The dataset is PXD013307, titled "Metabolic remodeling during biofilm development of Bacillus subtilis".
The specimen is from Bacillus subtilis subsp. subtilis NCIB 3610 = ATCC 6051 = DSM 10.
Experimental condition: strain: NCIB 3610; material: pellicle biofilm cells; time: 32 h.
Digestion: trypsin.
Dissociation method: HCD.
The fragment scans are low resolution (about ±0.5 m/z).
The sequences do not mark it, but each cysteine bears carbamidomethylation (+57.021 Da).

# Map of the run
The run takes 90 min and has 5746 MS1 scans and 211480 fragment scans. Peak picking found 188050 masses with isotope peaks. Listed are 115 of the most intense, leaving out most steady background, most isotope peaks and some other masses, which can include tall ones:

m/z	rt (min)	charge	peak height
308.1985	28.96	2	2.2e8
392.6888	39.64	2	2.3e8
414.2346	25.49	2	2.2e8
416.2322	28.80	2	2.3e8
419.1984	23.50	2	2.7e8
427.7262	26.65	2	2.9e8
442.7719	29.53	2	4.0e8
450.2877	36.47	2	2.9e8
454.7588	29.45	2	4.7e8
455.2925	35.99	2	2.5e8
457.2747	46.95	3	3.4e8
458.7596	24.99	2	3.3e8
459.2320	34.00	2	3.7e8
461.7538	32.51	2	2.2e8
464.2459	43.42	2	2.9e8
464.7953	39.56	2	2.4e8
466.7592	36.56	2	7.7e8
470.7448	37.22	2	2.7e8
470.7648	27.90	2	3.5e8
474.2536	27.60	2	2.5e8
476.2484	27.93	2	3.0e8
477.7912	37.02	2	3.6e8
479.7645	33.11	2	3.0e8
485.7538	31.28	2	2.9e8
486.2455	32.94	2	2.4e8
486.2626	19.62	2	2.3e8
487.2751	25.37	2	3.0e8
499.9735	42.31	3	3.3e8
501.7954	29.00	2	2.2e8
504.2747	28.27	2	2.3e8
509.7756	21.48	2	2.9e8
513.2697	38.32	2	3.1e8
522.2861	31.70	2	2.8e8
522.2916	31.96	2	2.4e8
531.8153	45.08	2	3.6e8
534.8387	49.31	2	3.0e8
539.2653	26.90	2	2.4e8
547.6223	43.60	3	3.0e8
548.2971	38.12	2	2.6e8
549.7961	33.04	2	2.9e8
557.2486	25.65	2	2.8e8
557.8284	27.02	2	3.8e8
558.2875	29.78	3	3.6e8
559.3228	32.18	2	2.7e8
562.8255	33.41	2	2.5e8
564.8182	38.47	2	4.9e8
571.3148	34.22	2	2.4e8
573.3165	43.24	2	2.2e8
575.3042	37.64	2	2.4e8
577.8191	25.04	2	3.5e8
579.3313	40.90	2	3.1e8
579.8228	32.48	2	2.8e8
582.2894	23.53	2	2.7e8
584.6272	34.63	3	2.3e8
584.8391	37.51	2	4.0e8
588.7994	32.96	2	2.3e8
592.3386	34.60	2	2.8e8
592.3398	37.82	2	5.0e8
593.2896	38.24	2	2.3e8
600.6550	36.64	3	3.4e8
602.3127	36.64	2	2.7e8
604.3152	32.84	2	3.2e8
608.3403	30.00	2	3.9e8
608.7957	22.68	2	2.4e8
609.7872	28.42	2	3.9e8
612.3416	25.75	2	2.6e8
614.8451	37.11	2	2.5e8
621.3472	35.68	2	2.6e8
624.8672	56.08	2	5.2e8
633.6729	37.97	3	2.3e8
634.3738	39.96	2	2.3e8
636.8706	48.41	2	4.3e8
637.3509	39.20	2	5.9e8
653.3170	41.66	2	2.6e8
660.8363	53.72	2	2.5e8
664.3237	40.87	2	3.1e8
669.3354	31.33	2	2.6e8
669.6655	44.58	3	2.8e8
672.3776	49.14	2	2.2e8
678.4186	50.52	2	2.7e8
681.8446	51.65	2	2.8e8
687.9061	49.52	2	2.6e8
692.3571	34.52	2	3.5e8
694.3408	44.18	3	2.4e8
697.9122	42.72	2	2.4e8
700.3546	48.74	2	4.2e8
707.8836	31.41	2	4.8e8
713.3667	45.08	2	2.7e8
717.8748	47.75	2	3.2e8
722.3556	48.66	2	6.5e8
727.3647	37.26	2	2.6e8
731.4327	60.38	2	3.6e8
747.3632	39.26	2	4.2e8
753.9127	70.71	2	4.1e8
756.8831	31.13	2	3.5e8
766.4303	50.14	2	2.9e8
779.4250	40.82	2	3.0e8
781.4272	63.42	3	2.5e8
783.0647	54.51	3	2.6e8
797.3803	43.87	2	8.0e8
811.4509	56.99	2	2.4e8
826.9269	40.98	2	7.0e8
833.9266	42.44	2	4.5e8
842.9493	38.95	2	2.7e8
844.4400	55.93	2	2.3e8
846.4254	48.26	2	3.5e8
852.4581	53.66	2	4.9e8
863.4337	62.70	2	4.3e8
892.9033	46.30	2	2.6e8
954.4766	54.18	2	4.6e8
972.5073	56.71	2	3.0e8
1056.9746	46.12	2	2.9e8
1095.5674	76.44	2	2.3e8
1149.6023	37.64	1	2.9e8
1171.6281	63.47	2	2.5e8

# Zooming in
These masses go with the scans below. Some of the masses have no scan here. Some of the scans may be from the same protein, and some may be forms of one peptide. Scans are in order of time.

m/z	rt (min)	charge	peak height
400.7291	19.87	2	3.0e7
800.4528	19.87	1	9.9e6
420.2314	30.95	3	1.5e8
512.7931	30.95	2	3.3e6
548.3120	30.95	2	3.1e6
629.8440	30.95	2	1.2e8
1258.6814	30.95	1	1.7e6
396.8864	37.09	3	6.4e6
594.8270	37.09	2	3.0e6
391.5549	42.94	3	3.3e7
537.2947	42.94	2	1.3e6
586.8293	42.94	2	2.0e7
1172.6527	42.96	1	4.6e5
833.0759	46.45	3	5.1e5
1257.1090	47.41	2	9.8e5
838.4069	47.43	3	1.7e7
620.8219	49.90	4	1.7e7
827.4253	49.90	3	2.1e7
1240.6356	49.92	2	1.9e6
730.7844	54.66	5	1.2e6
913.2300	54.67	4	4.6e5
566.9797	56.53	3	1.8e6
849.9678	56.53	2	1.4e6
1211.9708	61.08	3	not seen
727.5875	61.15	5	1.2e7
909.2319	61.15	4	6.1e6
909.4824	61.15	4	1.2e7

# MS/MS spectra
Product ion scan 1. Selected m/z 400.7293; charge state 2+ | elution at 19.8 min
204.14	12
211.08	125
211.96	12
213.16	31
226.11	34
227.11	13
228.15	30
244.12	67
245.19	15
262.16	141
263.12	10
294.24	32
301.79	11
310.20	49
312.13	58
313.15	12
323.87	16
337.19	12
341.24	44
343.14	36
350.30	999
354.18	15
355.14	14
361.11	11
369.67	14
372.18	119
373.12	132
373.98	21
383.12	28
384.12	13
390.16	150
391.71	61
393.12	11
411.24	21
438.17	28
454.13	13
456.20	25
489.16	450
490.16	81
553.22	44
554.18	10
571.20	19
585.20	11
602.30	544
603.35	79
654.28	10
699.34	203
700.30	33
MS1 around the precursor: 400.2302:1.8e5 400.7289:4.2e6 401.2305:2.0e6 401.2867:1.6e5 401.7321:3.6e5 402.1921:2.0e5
Explained peaks:
262.16,y2 +DK
390.16,y3 +Q
489.16,y4 +V
602.30,y5 +L
699.34,y6 +P
350.30,y6++
312.13,b3 +TPL
411.24,b4 +V
244.12,y2-H2O
372.18,y3-H2O
373.12,y3-NH3
294.24,b3-H2O
391.71,precursor-H2O++
373.98,y3-NH3 isotope
490.16,y4 isotope
603.35,y5 isotope
700.30,y6 isotope
Sequence: TPLVQDK 99%

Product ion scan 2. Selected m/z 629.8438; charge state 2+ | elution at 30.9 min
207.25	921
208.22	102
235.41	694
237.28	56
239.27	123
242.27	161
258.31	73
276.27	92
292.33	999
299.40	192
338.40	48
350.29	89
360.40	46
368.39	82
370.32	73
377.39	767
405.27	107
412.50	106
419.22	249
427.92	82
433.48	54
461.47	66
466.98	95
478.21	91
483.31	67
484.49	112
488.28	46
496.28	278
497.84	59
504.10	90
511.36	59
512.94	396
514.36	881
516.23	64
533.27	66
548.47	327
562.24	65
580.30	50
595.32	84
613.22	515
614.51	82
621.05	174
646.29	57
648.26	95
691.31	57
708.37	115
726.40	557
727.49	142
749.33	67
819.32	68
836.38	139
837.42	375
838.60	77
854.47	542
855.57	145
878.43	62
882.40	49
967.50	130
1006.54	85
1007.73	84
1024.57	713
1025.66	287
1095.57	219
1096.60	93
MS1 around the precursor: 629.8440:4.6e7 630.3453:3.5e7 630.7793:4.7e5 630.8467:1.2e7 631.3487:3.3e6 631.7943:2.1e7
Explained peaks:
276.27,y2 +EK
377.39,y3 +T
514.36,y4 +H
613.22,y5 +V
726.40,y6 +L
854.47,y7 +Q
427.92,y7++
967.50,y8 +L
484.49,y8++
1024.57,y9 +G
512.94,y9++
1095.57,y10 +A
548.47,y10++
292.33,b3 +YAG
405.27,b4 +L
533.27,b5 +Q
646.29,b6 +L
882.40,b8 +VH
496.28,y4-H2O
595.32,y5-H2O
708.37,y6-H2O
836.38,y7-H2O
1006.54,y9-H2O
516.23,b5-NH3
207.25,a2
621.05,precursor-H2O++
855.57,y7 isotope
1025.66,y9 isotope
1096.60,y10 isotope
Sequence: YAGLQLVHTEK 99%

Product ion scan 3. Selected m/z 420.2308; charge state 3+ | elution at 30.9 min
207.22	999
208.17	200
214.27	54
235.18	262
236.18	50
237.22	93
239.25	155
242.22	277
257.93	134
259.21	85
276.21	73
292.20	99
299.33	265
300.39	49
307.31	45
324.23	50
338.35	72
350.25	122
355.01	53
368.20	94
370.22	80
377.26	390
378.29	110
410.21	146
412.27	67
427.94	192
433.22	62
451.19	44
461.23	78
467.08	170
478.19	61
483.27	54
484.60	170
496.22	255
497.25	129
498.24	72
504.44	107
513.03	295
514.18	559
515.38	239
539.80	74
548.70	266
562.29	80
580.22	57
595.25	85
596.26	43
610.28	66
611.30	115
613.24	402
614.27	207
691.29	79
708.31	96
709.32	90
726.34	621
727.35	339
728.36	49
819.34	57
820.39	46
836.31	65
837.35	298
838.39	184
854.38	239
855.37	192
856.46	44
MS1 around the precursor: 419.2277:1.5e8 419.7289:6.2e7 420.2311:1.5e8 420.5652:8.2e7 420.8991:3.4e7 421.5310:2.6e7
Same neutral mass as scan 2, at another charge and at about the same time. Shared peaks include scan 2's y2, y3, y4, y5, y6, y7, y7++ and y9++.
Explained peaks:
276.21,y2 +EK
377.26,y3 +T
514.18,y4 +H
613.24,y5 +V
307.31,y5++
726.34,y6 +L
854.38,y7 +Q
427.94,y7++
513.03,y9++ +GL
235.18,b2 +YA
292.20,b3 +G
496.22,y4-H2O
595.25,y5-H2O
708.31,y6-H2O
837.35,y7-NH3
378.29,y3 isotope
614.27,y5 isotope
727.35,y6 isotope
838.39,y7-NH3 isotope
Sequence: YAGLQLVHTEK 99%

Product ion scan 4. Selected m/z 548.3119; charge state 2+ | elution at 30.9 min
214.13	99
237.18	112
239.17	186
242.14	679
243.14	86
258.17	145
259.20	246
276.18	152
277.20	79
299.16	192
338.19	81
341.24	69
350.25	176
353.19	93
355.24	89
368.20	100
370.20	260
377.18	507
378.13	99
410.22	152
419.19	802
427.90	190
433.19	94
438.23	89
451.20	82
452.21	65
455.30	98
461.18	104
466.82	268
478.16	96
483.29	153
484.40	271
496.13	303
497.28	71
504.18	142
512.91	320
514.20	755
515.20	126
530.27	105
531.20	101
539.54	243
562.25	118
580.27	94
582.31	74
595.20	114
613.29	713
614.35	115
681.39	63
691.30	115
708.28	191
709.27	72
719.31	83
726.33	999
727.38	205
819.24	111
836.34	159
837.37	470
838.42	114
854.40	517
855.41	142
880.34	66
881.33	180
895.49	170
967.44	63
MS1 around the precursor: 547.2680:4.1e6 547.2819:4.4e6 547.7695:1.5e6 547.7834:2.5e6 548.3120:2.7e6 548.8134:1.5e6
Compared with scan 3, the neutral mass is about 163.06 Da lighter. The two peak together, so the shorter may have broken off the longer in the ion source. Shared peaks include that scan's y2, y3, y4, y5, y6, y7, y7++ and y9++.
Explained peaks:
276.18,y2 +EK
377.18,y3 +T
514.20,y4 +H
613.29,y5 +V
726.33,y6 +L
854.40,y7 +Q
427.90,y7++
967.44,y8 +L
484.40,y8++
512.91,y9++ +G
242.14,b3 +AGL
370.20,b4 +Q
483.29,b5 +L
582.31,b6 +V
719.31,b7 +H
353.19,b4-NH3
214.13,a3
455.30,a5
539.54,precursor-H2O++
378.13,y3 isotope
515.20,y4 isotope
614.35,y5 isotope
727.38,y6 isotope
855.41,y7 isotope
Sequence: AGLQLVHTEK 99%

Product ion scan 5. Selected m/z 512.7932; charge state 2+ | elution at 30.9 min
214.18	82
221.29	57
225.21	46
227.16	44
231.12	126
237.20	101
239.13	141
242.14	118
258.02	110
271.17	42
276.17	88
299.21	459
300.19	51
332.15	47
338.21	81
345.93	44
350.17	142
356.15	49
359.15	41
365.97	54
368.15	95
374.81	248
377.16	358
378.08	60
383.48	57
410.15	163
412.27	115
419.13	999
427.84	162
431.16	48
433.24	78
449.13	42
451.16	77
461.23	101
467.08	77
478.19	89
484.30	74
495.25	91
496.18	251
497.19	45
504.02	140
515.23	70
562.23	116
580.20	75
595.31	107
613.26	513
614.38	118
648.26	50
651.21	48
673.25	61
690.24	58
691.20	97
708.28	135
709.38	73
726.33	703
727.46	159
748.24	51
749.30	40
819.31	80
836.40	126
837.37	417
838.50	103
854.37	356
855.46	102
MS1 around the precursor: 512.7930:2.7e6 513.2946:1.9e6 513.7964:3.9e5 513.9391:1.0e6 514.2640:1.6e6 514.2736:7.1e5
Relative to scan 4, the neutral mass is about 71.04 Da lighter. The two peak together, so the shorter may have broken off the longer in the ion source. Recurring here: that scan's y2, y3, y5, y6, y7, y7++ and y8++. Moved by the same mass: scan 4's b4 to 299.21 (b3 here), b5 to 412.27 (b4 here), b7 to 648.26 (b6 here).
Explained peaks:
276.17,y2 +EK
377.16,y3 +T
613.26,y5 +VH
726.33,y6 +L
854.37,y7 +Q
427.84,y7++
484.30,y8++ +L
299.21,b3 +GLQ
412.27,b4 +L
648.26,b6 +VH
359.15,y3-H2O
496.18,y4-H2O
595.31,y5-H2O
836.40,y7-H2O
837.37,y7-NH3
271.17,a3
504.02,precursor-H2O++
378.08,y3 isotope
614.38,y5 isotope
727.46,y6 isotope
838.50,y7-NH3 isotope
855.46,y7 isotope
Sequence: GLQLVHTEK 99%

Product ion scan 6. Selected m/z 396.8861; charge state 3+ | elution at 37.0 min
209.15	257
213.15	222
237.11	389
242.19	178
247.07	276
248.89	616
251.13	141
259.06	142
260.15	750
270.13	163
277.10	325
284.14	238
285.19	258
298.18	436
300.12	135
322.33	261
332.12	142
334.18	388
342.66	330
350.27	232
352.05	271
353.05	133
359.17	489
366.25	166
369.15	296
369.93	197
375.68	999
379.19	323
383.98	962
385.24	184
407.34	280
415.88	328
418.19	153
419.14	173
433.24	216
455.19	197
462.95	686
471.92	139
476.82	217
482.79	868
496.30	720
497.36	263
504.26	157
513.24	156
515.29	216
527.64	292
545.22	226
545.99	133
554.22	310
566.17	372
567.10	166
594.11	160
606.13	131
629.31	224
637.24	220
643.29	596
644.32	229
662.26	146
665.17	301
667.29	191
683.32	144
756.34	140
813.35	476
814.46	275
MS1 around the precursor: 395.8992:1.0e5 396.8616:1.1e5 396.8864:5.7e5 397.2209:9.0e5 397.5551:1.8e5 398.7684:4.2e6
Explained peaks:
260.15,y2 +IK
359.17,y3 +V
496.30,y4 +H
643.29,y5 +F
322.33,y5++
756.34,y6 +L
379.19,y6++
813.35,y7 +G
407.34,y7++
471.92,y8++ +E
545.22,y9++ +M[Oxidation]
247.07,b2 +VM[Oxidation]
415.88,b7++
497.36,y4 isotope
644.32,y5 isotope
814.46,y7 isotope
Sequence: VM[Oxidation]EGLFHVIK 99%

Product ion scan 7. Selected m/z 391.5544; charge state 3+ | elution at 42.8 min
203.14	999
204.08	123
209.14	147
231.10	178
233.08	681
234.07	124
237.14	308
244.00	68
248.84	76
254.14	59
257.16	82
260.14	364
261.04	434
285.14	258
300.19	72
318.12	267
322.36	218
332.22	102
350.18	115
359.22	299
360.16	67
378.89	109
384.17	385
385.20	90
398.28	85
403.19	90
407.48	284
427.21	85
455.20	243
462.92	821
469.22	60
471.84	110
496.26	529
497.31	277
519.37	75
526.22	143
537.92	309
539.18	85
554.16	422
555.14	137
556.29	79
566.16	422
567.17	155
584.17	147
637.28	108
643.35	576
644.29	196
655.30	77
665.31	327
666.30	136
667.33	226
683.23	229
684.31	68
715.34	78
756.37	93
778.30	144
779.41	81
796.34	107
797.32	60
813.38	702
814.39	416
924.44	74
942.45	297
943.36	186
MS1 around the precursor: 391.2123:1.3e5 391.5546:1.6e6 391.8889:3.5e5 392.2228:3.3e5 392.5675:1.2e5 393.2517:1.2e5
Against scan 6, this peptide measures about 16.00 Da lighter. Recurring here: scan 6's y3, y4, y5, y5++, y6, y6++, y7 and y8++. Shifted by that mass: that scan's b2 to 231.10.
Explained peaks:
260.14,y2 +IK
359.22,y3 +V
496.26,y4 +H
248.84,y4++
643.35,y5 +F
322.36,y5++
756.37,y6 +L
378.89,y6++
813.38,y7 +G
942.45,y8 +E
471.84,y8++
231.10,b2 +VM
360.16,b3 +E
924.44,y8-H2O
203.14,a2
332.22,a3
407.48,y7++ or b7++
644.29,y5 isotope
943.36,y8 isotope
Sequence: VMEGLFHVIK 99%

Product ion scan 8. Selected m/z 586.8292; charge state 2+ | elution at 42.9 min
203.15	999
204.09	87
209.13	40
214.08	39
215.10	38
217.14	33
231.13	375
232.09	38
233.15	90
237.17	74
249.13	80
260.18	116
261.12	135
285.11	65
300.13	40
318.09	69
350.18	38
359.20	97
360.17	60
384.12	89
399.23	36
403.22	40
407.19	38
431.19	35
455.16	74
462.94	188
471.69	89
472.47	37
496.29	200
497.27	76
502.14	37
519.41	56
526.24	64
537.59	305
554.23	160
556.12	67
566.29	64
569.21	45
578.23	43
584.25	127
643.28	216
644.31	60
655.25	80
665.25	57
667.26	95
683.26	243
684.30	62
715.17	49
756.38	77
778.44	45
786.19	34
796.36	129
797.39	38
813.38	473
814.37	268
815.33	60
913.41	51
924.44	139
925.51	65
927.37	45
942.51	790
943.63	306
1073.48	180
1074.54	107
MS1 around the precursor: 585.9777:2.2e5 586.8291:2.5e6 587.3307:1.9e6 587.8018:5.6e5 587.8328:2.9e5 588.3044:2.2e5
The same neutral mass as scan 7, at another charge and at about the same time. Shared peaks include scan 7's y2, y3, y4, y5, y6, y7, y8 and y8++.
Explained peaks:
260.18,y2 +IK
359.20,y3 +V
496.29,y4 +H
643.28,y5 +F
756.38,y6 +L
813.38,y7 +G
407.19,y7++
942.51,y8 +E
471.69,y8++
1073.48,y9 +M
537.59,y9++
231.13,b2 +VM
360.17,b3 +E
814.37,b7
913.41,b8 +V
924.44,y8-H2O
462.94,y8-H2O++
399.23,b4-H2O
796.36,b7-H2O
203.15,a2
497.27,y4 isotope
644.31,y5 isotope
797.39,b7-H2O isotope
815.33,b7 isotope
943.63,y8 isotope
1074.54,y9 isotope
Sequence: VMEGLFHVIK 99%

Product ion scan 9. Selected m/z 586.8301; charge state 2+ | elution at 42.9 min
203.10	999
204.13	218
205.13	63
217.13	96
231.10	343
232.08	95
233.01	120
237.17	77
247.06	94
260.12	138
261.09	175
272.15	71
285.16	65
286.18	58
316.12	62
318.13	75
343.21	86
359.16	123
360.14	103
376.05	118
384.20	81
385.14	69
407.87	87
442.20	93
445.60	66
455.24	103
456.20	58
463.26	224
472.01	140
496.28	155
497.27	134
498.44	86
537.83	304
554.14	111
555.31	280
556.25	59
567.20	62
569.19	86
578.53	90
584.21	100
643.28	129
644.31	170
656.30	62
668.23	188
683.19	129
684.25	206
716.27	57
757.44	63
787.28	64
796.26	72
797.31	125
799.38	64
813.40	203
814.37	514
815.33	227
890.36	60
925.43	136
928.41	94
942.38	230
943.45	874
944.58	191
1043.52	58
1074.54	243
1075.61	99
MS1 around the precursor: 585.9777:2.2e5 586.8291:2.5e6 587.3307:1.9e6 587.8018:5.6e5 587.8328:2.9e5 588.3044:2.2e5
The same precursor as scan 8 and at about the same time. Shared peaks include that scan's b2, b7, y2, y3, y4, y5, y7 and y8.
Explained peaks:
260.12,y2 +IK
359.16,y3 +V
496.28,y4 +H
643.28,y5 +F
813.40,y7 +GL
942.38,y8 +E
231.10,b2 +VM
814.37,b7
925.43,y8-NH3
203.10,a2
815.33,b7 isotope
Sequence: VMEGLFHVIK 99%

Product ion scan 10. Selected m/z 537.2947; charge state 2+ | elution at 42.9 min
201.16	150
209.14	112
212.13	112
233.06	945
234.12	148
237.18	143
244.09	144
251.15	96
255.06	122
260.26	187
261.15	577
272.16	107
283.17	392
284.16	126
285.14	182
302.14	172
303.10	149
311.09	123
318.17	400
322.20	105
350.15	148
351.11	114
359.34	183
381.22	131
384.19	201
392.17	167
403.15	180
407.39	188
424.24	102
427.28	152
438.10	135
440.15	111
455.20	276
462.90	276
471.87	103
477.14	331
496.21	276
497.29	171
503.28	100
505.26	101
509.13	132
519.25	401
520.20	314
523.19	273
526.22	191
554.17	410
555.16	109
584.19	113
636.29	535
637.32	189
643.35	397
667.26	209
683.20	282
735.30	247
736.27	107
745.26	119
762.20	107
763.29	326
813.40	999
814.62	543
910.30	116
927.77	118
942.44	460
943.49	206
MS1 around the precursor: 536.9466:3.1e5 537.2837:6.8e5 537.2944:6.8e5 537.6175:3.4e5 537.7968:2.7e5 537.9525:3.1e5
Compared with scan 7, the neutral mass is about 99.07 Da lighter. The two peak together, so the shorter may have broken off the longer in the ion source. Recurring here: scan 7's y2, y3, y4, y5, y5++, y7, y8 and y8++. Moved by the same mass: scan 7's b3 to 261.15 (b2 here).
Explained peaks:
260.26,y2 +IK
359.34,y3 +V
496.21,y4 +H
643.35,y5 +F
322.20,y5++
813.40,y7 +GL
407.39,y7++
942.44,y8 +E
471.87,y8++
261.15,b2 +ME
318.17,b3 +G
233.06,a2
943.49,y8 isotope
Sequence: MEGLFHVIK 99%

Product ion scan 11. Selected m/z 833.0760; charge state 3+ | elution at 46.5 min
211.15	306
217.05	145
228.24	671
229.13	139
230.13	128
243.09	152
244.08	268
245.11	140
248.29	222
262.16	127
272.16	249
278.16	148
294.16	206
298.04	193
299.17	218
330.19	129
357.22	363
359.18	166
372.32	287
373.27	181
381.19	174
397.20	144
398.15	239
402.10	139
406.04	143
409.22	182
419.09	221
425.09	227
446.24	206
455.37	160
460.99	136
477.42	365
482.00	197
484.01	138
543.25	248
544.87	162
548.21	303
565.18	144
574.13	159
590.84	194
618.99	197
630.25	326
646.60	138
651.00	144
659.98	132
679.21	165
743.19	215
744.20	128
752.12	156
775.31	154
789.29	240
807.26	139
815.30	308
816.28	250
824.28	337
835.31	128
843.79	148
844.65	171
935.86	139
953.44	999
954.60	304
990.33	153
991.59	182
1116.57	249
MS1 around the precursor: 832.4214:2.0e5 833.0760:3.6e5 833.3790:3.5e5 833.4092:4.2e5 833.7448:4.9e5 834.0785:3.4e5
Explained peaks:
406.04,y3 +MQK
543.25,y4 +H
272.16,y4++
630.25,y5 +S
743.19,y6 +L
372.32,y6++
953.44,y8 +PI
477.42,y8++
1116.57,y9 +Y
228.24,b2 +LN
357.22,b3 +E
775.31,b7
211.15,b2-NH3
744.20,y6 isotope
954.60,y8 isotope
Sequence: LNEDFGVQTDVYYPILSHMQK 99%

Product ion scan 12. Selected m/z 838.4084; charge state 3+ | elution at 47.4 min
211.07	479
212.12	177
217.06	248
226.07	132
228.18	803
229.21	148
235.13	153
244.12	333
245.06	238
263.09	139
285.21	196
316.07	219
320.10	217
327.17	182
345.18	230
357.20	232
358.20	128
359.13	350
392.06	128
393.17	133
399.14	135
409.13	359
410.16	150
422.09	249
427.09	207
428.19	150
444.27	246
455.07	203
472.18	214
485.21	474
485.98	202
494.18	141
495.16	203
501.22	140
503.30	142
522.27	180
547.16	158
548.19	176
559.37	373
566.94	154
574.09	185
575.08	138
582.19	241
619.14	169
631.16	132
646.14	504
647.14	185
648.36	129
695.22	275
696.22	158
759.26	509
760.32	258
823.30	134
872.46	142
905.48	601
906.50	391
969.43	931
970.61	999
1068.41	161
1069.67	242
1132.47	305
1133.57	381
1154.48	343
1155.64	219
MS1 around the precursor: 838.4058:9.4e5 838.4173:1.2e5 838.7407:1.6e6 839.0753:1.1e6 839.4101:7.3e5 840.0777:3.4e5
Against scan 11, the neutral mass is about 16.00 Da heavier. The peaks in common include that scan's b2 and b3. Shifted by that mass: scan 11's y3 to 422.09, y4 to 559.37, y5 to 646.14, y6 to 759.26, y8 to 969.43.
Explained peaks:
422.09,y3 +M[Oxidation]QK
559.37,y4 +H
646.14,y5 +S
759.26,y6 +L
872.46,y7 +I
969.43,y8 +P
485.21,y8++
1132.47,y9 +Y
566.94,y9++
228.18,b2 +LN
357.20,b3 +E
472.18,b4 +D
619.14,b5 +F
211.07,b2-NH3
455.07,b4-NH3
647.14,y5 isotope
760.32,y6 isotope
Sequence: LNEDFGVQTDVYYPILSHM[Oxidation]QK 99%

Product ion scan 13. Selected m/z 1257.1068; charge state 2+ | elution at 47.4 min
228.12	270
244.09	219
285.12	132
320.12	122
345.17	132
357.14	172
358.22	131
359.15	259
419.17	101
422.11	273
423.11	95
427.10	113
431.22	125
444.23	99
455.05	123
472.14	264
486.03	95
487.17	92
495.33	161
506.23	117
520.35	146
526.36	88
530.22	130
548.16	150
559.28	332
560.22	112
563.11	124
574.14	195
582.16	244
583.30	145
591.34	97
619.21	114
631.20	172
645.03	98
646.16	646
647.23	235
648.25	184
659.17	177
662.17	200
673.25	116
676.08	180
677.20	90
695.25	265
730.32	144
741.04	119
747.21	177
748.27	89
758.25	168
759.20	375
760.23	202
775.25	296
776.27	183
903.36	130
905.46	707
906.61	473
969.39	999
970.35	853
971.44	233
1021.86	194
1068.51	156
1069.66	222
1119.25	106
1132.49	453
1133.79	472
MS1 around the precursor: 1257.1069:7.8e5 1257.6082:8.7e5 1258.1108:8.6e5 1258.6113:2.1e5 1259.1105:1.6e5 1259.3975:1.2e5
The same neutral mass as scan 12, at another charge and at about the same time. Shared peaks include scan 12's b4, b5, y3, y4, y5, y6, y8 and y9.
Explained peaks:
422.11,y3 +M[Oxidation]QK
559.28,y4 +H
646.16,y5 +S
759.20,y6 +L
969.39,y8 +PI
1132.49,y9 +Y
228.12,b2 +LN
357.14,b3 +E
472.14,b4 +D
619.21,b5 +F
676.08,b6 +G
775.25,b7 +V
903.36,b8 +Q
455.05,b4-NH3
659.17,b6-NH3
758.25,b7-NH3
747.21,a7
423.11,y3 isotope
560.22,y4 isotope
647.23,y5 isotope
677.20,b6 isotope
760.23,y6 isotope
776.27,b7 isotope
Sequence: LNEDFGVQTDVYYPILSHM[Oxidation]QK 99%

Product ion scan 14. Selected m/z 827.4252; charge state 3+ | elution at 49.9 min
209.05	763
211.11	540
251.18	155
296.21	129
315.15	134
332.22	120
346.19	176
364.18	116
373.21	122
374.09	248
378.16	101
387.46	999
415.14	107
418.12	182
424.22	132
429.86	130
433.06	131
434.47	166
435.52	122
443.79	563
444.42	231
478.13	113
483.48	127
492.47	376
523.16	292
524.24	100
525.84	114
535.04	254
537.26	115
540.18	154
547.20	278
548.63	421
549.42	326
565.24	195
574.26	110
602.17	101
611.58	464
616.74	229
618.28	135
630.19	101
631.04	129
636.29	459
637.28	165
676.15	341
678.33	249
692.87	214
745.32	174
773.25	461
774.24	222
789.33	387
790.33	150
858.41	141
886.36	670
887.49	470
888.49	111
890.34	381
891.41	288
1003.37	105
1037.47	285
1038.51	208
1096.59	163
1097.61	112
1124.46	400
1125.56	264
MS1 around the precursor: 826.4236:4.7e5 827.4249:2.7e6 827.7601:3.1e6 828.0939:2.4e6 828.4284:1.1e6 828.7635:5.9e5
Explained peaks:
418.12,y3 +QDR
547.20,y4 +E
676.15,y5 +E
789.33,y6 +L
890.34,y7 +T
1037.47,y8 +F
1124.46,y9 +S
611.58,y10++ +P
692.87,y11++ +Y
209.05,b2 +AH
424.22,b4 +SQ
523.16,b5 +V
636.29,b6 +L
773.25,b7 +H
387.46,b7++
886.36,b8 +L
443.79,b8++
492.47,b9++ +P
1096.59,b10 +L
548.63,b10++
618.28,b6-H2O
745.32,a7
858.41,a8
524.24,b5 isotope
637.28,b6 isotope
774.24,b7 isotope
790.33,y6 isotope
887.49,b8 isotope
1038.51,y8 isotope
1097.61,b10 isotope
1125.56,y9 isotope
Sequence: AHSQVLHLPLYPSFTLEEQDR 99%

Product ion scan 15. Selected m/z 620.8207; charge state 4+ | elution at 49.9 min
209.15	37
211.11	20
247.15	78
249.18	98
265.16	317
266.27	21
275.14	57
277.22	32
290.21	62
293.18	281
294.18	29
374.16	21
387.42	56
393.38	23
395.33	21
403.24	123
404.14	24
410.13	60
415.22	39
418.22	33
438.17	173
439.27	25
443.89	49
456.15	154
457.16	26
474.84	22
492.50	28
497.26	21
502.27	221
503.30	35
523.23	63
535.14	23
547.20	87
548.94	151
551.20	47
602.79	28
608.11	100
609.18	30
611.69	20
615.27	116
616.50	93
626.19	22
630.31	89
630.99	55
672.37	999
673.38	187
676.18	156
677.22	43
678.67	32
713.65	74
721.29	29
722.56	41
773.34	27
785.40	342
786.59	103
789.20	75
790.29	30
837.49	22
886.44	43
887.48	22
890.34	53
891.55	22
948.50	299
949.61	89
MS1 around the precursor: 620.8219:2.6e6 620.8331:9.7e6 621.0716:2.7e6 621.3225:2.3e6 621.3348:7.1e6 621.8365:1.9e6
The same neutral mass as scan 14, in a different charge state and at about the same time. The peaks in common include scan 14's b5, b7, b8, b10++, y3, y4, y5 and y7.
Explained peaks:
290.21,y2 +DR
418.22,y3 +Q
547.20,y4 +E
676.18,y5 +E
890.34,y7 +TL
209.15,b2 +AH
523.23,b5 +SQV
773.34,b7 +LH
886.44,b8 +L
548.94,b10++ +PL
630.31,b11++ +Y
722.56,b13++ +PS
677.22,y5 isotope
887.48,b8 isotope
Sequence: AHSQVLHLPLYPSFTLEEQDR 99%

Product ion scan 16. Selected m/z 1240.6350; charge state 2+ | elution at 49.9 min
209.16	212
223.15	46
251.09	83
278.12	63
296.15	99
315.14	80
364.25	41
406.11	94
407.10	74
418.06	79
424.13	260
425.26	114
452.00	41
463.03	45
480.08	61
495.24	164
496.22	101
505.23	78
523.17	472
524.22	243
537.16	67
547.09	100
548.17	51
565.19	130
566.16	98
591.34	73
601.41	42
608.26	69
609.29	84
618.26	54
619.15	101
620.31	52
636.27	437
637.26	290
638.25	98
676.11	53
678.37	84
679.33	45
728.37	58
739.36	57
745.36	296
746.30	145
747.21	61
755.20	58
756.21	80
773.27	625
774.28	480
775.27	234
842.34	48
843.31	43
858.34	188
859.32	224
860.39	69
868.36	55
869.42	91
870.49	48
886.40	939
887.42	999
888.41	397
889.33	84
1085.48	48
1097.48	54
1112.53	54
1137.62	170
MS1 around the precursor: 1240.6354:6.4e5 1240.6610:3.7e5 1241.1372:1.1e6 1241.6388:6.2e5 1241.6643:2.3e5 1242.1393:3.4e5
Same neutral mass as scan 14, in a different charge state and at about the same time. Shared peaks include scan 14's b4, b5, b6, b7, b8, y3, y4 and y5.
Explained peaks:
418.06,y3 +QDR
547.09,y4 +E
676.11,y5 +E
209.16,b2 +AH
296.15,b3 +S
424.13,b4 +Q
523.17,b5 +V
636.27,b6 +L
773.27,b7 +H
886.40,b8 +L
278.12,b3-H2O
406.11,b4-H2O
505.23,b5-H2O
618.26,b6-H2O
619.15,b6-NH3
755.20,b7-H2O
756.21,b7-NH3
868.36,b8-H2O
869.42,b8-NH3
495.24,a5
608.26,a6
745.36,a7
858.34,a8
620.31,b6-NH3 isotope
870.49,b8-NH3 isotope
Sequence: AHSQVLHLPLYPSFTLEEQDR 98%

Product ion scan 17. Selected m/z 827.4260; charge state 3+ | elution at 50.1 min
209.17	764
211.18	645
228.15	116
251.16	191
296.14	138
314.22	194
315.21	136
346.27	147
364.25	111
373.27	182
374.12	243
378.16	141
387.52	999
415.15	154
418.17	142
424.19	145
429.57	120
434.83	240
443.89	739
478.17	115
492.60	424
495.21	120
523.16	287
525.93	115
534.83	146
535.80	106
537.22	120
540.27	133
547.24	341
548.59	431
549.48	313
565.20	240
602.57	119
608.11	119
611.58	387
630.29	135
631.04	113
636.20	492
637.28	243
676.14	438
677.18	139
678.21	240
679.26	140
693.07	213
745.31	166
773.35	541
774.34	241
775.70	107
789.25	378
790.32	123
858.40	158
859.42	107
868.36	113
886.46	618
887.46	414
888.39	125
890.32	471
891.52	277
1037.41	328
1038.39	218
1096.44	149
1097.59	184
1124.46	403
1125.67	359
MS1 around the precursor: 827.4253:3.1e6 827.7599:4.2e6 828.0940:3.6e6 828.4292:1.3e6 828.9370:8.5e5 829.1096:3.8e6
Same neutral mass as scan 16, in a different charge state and at about the same time. Shared peaks include that scan's b4, b5, b6, b7, b8, y3, y4 and y5.
Explained peaks:
418.17,y3 +QDR
547.24,y4 +E
676.14,y5 +E
789.25,y6 +L
890.32,y7 +T
1037.41,y8 +F
1124.46,y9 +S
611.58,y10++ +P
693.07,y11++ +Y
209.17,b2 +AH
296.14,b3 +S
424.19,b4 +Q
523.16,b5 +V
636.20,b6 +L
773.35,b7 +H
886.46,b8 +L
443.89,b8++
548.59,b10++ +PL
630.29,b11++ +Y
868.36,b8-H2O
495.21,a5
745.31,a7
858.40,a8
1096.44,b10 or b19++
637.28,b6 isotope
677.18,y5 isotope
774.34,b7 isotope
790.32,y6 isotope
887.46,b8 isotope
1038.39,y8 isotope
Sequence: AHSQVLHLPLYPSFTLEEQDR 99%

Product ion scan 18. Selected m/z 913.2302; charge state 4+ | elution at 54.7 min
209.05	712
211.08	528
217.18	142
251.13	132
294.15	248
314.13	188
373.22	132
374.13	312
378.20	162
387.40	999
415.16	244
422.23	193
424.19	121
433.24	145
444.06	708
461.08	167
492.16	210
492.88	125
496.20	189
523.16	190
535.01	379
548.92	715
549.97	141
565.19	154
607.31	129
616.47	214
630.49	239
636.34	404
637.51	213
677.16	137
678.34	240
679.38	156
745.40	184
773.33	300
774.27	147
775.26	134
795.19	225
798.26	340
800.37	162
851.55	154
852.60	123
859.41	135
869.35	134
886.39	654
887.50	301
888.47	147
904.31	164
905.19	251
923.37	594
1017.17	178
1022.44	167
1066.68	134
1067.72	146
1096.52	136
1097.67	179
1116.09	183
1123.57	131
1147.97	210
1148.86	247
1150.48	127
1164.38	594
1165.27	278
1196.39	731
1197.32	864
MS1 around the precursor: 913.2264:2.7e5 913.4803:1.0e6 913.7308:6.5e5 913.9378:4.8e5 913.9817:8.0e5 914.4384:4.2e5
Against scan 17, this peptide measures about 1169.64 Da heavier. Shared peaks include scan 17's b4, b5, b6, b7, b8, b8++, b10++ and b11++. Moved by the same mass, divided by the ion's charge: that scan's y10++ to 1196.39 (y20++ here).
Explained peaks:
496.20,y4
923.37,y15++
1196.39,y20++
209.05,b2 +AH
424.19,b4 +SQ
523.16,b5 +V
636.34,b6 +L
773.33,b7 +H
387.40,b7++
886.39,b8 +L
444.06,b8++
492.16,b9++ +P
1096.52,b10 +L
548.92,b10++
630.49,b11++ +Y
869.35,b8-NH3
745.40,a7
1147.97,y19++ or y29+++
637.51,b6 isotope
774.27,b7 isotope
887.50,b8 isotope
Sequence: AHSQVLHLPLYPSFTLEEQDRVM[Oxidation]EGLFHVIK 90%

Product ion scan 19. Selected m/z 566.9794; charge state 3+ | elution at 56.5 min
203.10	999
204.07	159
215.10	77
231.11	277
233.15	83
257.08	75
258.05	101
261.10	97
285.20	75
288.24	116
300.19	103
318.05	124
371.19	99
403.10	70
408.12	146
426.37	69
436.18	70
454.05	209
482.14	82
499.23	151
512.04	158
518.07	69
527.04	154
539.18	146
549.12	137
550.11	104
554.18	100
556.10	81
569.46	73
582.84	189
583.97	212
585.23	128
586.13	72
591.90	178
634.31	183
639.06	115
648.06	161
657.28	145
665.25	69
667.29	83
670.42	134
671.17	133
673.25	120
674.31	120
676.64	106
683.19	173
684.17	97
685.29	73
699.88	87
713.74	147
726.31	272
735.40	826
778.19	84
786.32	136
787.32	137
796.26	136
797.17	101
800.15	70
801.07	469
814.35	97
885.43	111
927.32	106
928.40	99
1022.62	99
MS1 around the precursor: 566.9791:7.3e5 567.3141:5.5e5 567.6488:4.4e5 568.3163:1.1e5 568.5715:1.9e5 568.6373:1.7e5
Compared with scan 9, this peptide measures about 526.27 Da heavier. The peaks in common include scan 9's b2 and b7. Moved by the same mass: that scan's y3 to 885.43 (y8 here), y4 to 1022.62 (y9 here).
Explained peaks:
288.24,y3 +IGV
673.25,y6 +KQE
885.43,y8 +VI
1022.62,y9 +H
512.04,y9++
585.23,y10++ +F
670.42,y12++ +GL
735.40,y13++ +E
231.11,b2 +VM
814.35,b7
203.10,a2
Sequence: VMEGLFHVIKQEIGV 99%

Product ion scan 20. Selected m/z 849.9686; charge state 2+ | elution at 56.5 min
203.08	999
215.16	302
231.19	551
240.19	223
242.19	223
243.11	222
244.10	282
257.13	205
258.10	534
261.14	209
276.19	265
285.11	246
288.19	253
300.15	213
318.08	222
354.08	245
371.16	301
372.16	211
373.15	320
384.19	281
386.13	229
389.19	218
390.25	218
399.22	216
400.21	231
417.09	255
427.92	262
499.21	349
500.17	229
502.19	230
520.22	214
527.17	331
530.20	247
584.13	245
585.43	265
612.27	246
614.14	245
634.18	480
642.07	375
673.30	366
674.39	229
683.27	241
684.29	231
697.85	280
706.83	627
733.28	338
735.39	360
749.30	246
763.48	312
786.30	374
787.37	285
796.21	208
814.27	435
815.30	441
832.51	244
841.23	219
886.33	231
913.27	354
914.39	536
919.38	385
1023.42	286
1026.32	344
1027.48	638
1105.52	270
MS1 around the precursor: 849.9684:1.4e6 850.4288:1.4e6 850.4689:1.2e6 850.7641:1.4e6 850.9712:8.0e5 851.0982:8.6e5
Same neutral mass as scan 19, in a different charge state and at about the same time. Shared peaks include that scan's b2, b7, y3, y6 and y10++.
Explained peaks:
288.19,y3 +IGV
673.30,y6 +KQE
786.30,y7 +I
585.43,y10++ +FHV
231.19,b2 +VM
530.20,b5 +EGL
814.27,b7 +FH
913.27,b8 +V
1026.32,b9 +I
796.21,b7-H2O
203.08,a2
389.19,a4
502.19,a5
417.09,b4 or y4
642.07,y11++ or b11++
Sequence: VMEGLFHVIKQEIGV 99%

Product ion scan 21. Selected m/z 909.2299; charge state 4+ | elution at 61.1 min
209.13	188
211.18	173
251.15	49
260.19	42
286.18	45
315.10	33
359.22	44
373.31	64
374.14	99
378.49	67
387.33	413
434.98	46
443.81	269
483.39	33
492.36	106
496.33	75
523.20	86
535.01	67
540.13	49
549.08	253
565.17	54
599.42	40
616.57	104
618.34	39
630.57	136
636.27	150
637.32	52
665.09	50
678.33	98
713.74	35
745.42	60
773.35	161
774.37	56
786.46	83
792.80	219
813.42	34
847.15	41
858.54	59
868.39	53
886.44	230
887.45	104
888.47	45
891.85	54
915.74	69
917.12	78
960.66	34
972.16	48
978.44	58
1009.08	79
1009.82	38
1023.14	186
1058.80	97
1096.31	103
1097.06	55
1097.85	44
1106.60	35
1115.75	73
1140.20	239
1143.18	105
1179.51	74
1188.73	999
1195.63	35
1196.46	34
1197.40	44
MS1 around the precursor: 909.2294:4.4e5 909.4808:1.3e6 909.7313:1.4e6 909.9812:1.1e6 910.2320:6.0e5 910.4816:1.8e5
Compared with scan 18, this peptide measures about 16.00 Da lighter. Recurring here: that scan's b7, b7++, b8, b8++, b9++, b10++, b11++ and y4.
Explained peaks:
260.19,y2 +IK
359.22,y3 +V
496.33,y4 +H
813.42,y7 +GLF
972.16,y16++
209.13,b2 +AH
523.20,b5 +SQV
636.27,b6 +L
773.35,b7 +H
387.33,b7++
886.44,b8 +L
443.81,b8++
492.36,b9++ +P
549.08,b10++ +L
630.57,b11++ +Y
618.34,b6-H2O
868.39,b8-H2O
786.46,y13++ or y20-H2O+++
1096.31,y18++ or b19++
637.32,b6 isotope
774.37,b7 isotope
887.45,b8 isotope
Sequence: AHSQVLHLPLYPSFTLEEQDRVMEGLFHVIK 99%

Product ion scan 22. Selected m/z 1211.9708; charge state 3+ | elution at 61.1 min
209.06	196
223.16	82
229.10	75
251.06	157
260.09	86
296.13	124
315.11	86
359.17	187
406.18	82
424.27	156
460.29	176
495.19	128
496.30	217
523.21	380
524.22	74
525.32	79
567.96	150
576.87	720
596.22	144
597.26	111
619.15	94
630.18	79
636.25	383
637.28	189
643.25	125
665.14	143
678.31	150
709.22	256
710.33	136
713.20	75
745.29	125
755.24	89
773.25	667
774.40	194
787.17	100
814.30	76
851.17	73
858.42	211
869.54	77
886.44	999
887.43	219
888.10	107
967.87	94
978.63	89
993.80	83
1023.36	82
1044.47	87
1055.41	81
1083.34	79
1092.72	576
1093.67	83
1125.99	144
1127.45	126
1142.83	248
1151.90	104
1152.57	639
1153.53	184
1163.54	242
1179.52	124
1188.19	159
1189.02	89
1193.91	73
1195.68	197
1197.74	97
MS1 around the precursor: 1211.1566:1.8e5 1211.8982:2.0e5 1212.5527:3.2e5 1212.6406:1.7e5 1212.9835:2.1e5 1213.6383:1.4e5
The same neutral mass as scan 21, in a different charge state and at about the same time. The peaks in common include scan 21's b5, b6, b7, b8, b11++, y2, y3 and y4.
Explained peaks:
260.09,y2 +IK
359.17,y3 +V
496.30,y4 +H
643.25,y5 +F
851.17,y14++
1188.19,y20++
1142.83,y29+++
209.06,b2 +AH
296.13,b3 +S
424.27,b4 +Q
523.21,b5 +V
636.25,b6 +L
773.25,b7 +H
886.44,b8 +L
630.18,b11++ +PLY
1092.72,b28+++
1163.54,b30+++ +VI
406.18,b4-H2O
869.54,b8-NH3
495.19,a5
858.42,a8
524.22,b5 isotope
637.28,b6 isotope
774.40,b7 isotope
887.43,b8 isotope
Sequence: AHSQVLHLPLYPSFTLEEQDRVMEGLFHVIK 90%

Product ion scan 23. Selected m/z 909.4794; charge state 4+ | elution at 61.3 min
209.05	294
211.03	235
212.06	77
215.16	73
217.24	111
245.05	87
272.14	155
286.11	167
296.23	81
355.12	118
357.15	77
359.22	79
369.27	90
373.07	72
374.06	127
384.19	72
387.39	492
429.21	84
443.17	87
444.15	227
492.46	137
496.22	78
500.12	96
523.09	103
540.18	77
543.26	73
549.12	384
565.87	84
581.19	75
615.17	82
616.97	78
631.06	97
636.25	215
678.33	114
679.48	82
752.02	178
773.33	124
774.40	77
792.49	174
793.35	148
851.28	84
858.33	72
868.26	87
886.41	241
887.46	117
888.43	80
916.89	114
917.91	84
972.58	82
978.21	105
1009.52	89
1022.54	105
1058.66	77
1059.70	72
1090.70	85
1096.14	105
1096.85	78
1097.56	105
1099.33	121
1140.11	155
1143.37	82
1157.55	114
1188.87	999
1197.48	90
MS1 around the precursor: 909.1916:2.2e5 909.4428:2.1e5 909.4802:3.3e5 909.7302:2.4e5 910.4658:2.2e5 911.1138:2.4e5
Explained peaks:
359.22,y3 +VIK
496.22,y4 +H
1022.54,y17++
792.49,y20+++ +PSF
916.89,y23+++ +PLY
209.05,b2 +AH
296.23,b3 +S
523.09,b5 +QV
636.25,b6 +L
773.33,b7 +H
387.39,b7++
886.41,b8 +L
492.46,b9++ +P
549.12,b10++ +L
1096.14,y18++ or b19++
774.40,b7 isotope
887.46,b8 isotope
Sequence: AHSQVLHLPLYPSFTLEEQDRVMEGLFHVIK via the M+1 peak 50%; else AHSQVLHLPLYPSFTLEEQ[Deamidated]DRVMEGLFHVIK 15%; else AHSQVLHLPLYPSFTLEEQDR[Deamidated]VMEGLFHVIK 15%; else another sequence or form 20%

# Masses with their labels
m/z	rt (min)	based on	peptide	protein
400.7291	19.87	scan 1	TPLVQDK	ntdA
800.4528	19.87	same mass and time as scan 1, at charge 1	TPLVQDK	ntdA
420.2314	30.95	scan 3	YAGLQLVHTEK	ntdA
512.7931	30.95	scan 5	GLQLVHTEK	ntdA
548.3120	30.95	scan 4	AGLQLVHTEK	ntdA
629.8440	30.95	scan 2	YAGLQLVHTEK	ntdA
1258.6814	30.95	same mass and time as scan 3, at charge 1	YAGLQLVHTEK	ntdA
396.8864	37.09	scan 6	VM[Oxidation]EGLFHVIK	ntdA
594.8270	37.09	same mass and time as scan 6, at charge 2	VM[Oxidation]EGLFHVIK	ntdA
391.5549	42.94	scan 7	VMEGLFHVIK	ntdA
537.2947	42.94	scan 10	MEGLFHVIK	ntdA
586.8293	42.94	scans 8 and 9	VMEGLFHVIK	ntdA
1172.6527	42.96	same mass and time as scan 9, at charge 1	VMEGLFHVIK	ntdA
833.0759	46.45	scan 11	LNEDFGVQTDVYYPILSHMQK	ntdA
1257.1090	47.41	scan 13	LNEDFGVQTDVYYPILSHM[Oxidation]QK	ntdA
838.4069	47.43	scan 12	LNEDFGVQTDVYYPILSHM[Oxidation]QK	ntdA
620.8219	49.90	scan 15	AHSQVLHLPLYPSFTLEEQDR	ntdA
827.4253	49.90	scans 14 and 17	AHSQVLHLPLYPSFTLEEQDR	ntdA
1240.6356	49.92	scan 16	AHSQVLHLPLYPSFTLEEQDR	ntdA
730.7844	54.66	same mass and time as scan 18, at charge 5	AHSQVLHLPLYPSFTLEEQDRVM[Oxidation]EGLFHVIK	ntdA
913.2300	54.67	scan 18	AHSQVLHLPLYPSFTLEEQDRVM[Oxidation]EGLFHVIK	ntdA
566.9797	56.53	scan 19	VMEGLFHVIKQEIGV	ntdA
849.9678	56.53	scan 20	VMEGLFHVIKQEIGV	ntdA
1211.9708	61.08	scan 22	AHSQVLHLPLYPSFTLEEQDRVMEGLFHVIK	ntdA
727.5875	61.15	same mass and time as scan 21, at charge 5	AHSQVLHLPLYPSFTLEEQDRVMEGLFHVIK	ntdA
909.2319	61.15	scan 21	AHSQVLHLPLYPSFTLEEQDRVMEGLFHVIK	ntdA
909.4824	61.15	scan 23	AHSQVLHLPLYPSFTLEEQDRVMEGLFHVIK via the M+1 peak (modification uncertain)	ntdA

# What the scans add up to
- Scans 1, 2, 3, 4, 5, 6, 7, 8, 9, 10, 11, 12, 13, 14, 15, 16, 17, 18, 19, 20, 21, 22 and 23: 10 peptides of 3-oxo-glucose-6-phosphate:glutamate aminotransferase (ntdA, O07566). These scans cover residues 367-441 of its 441 residues.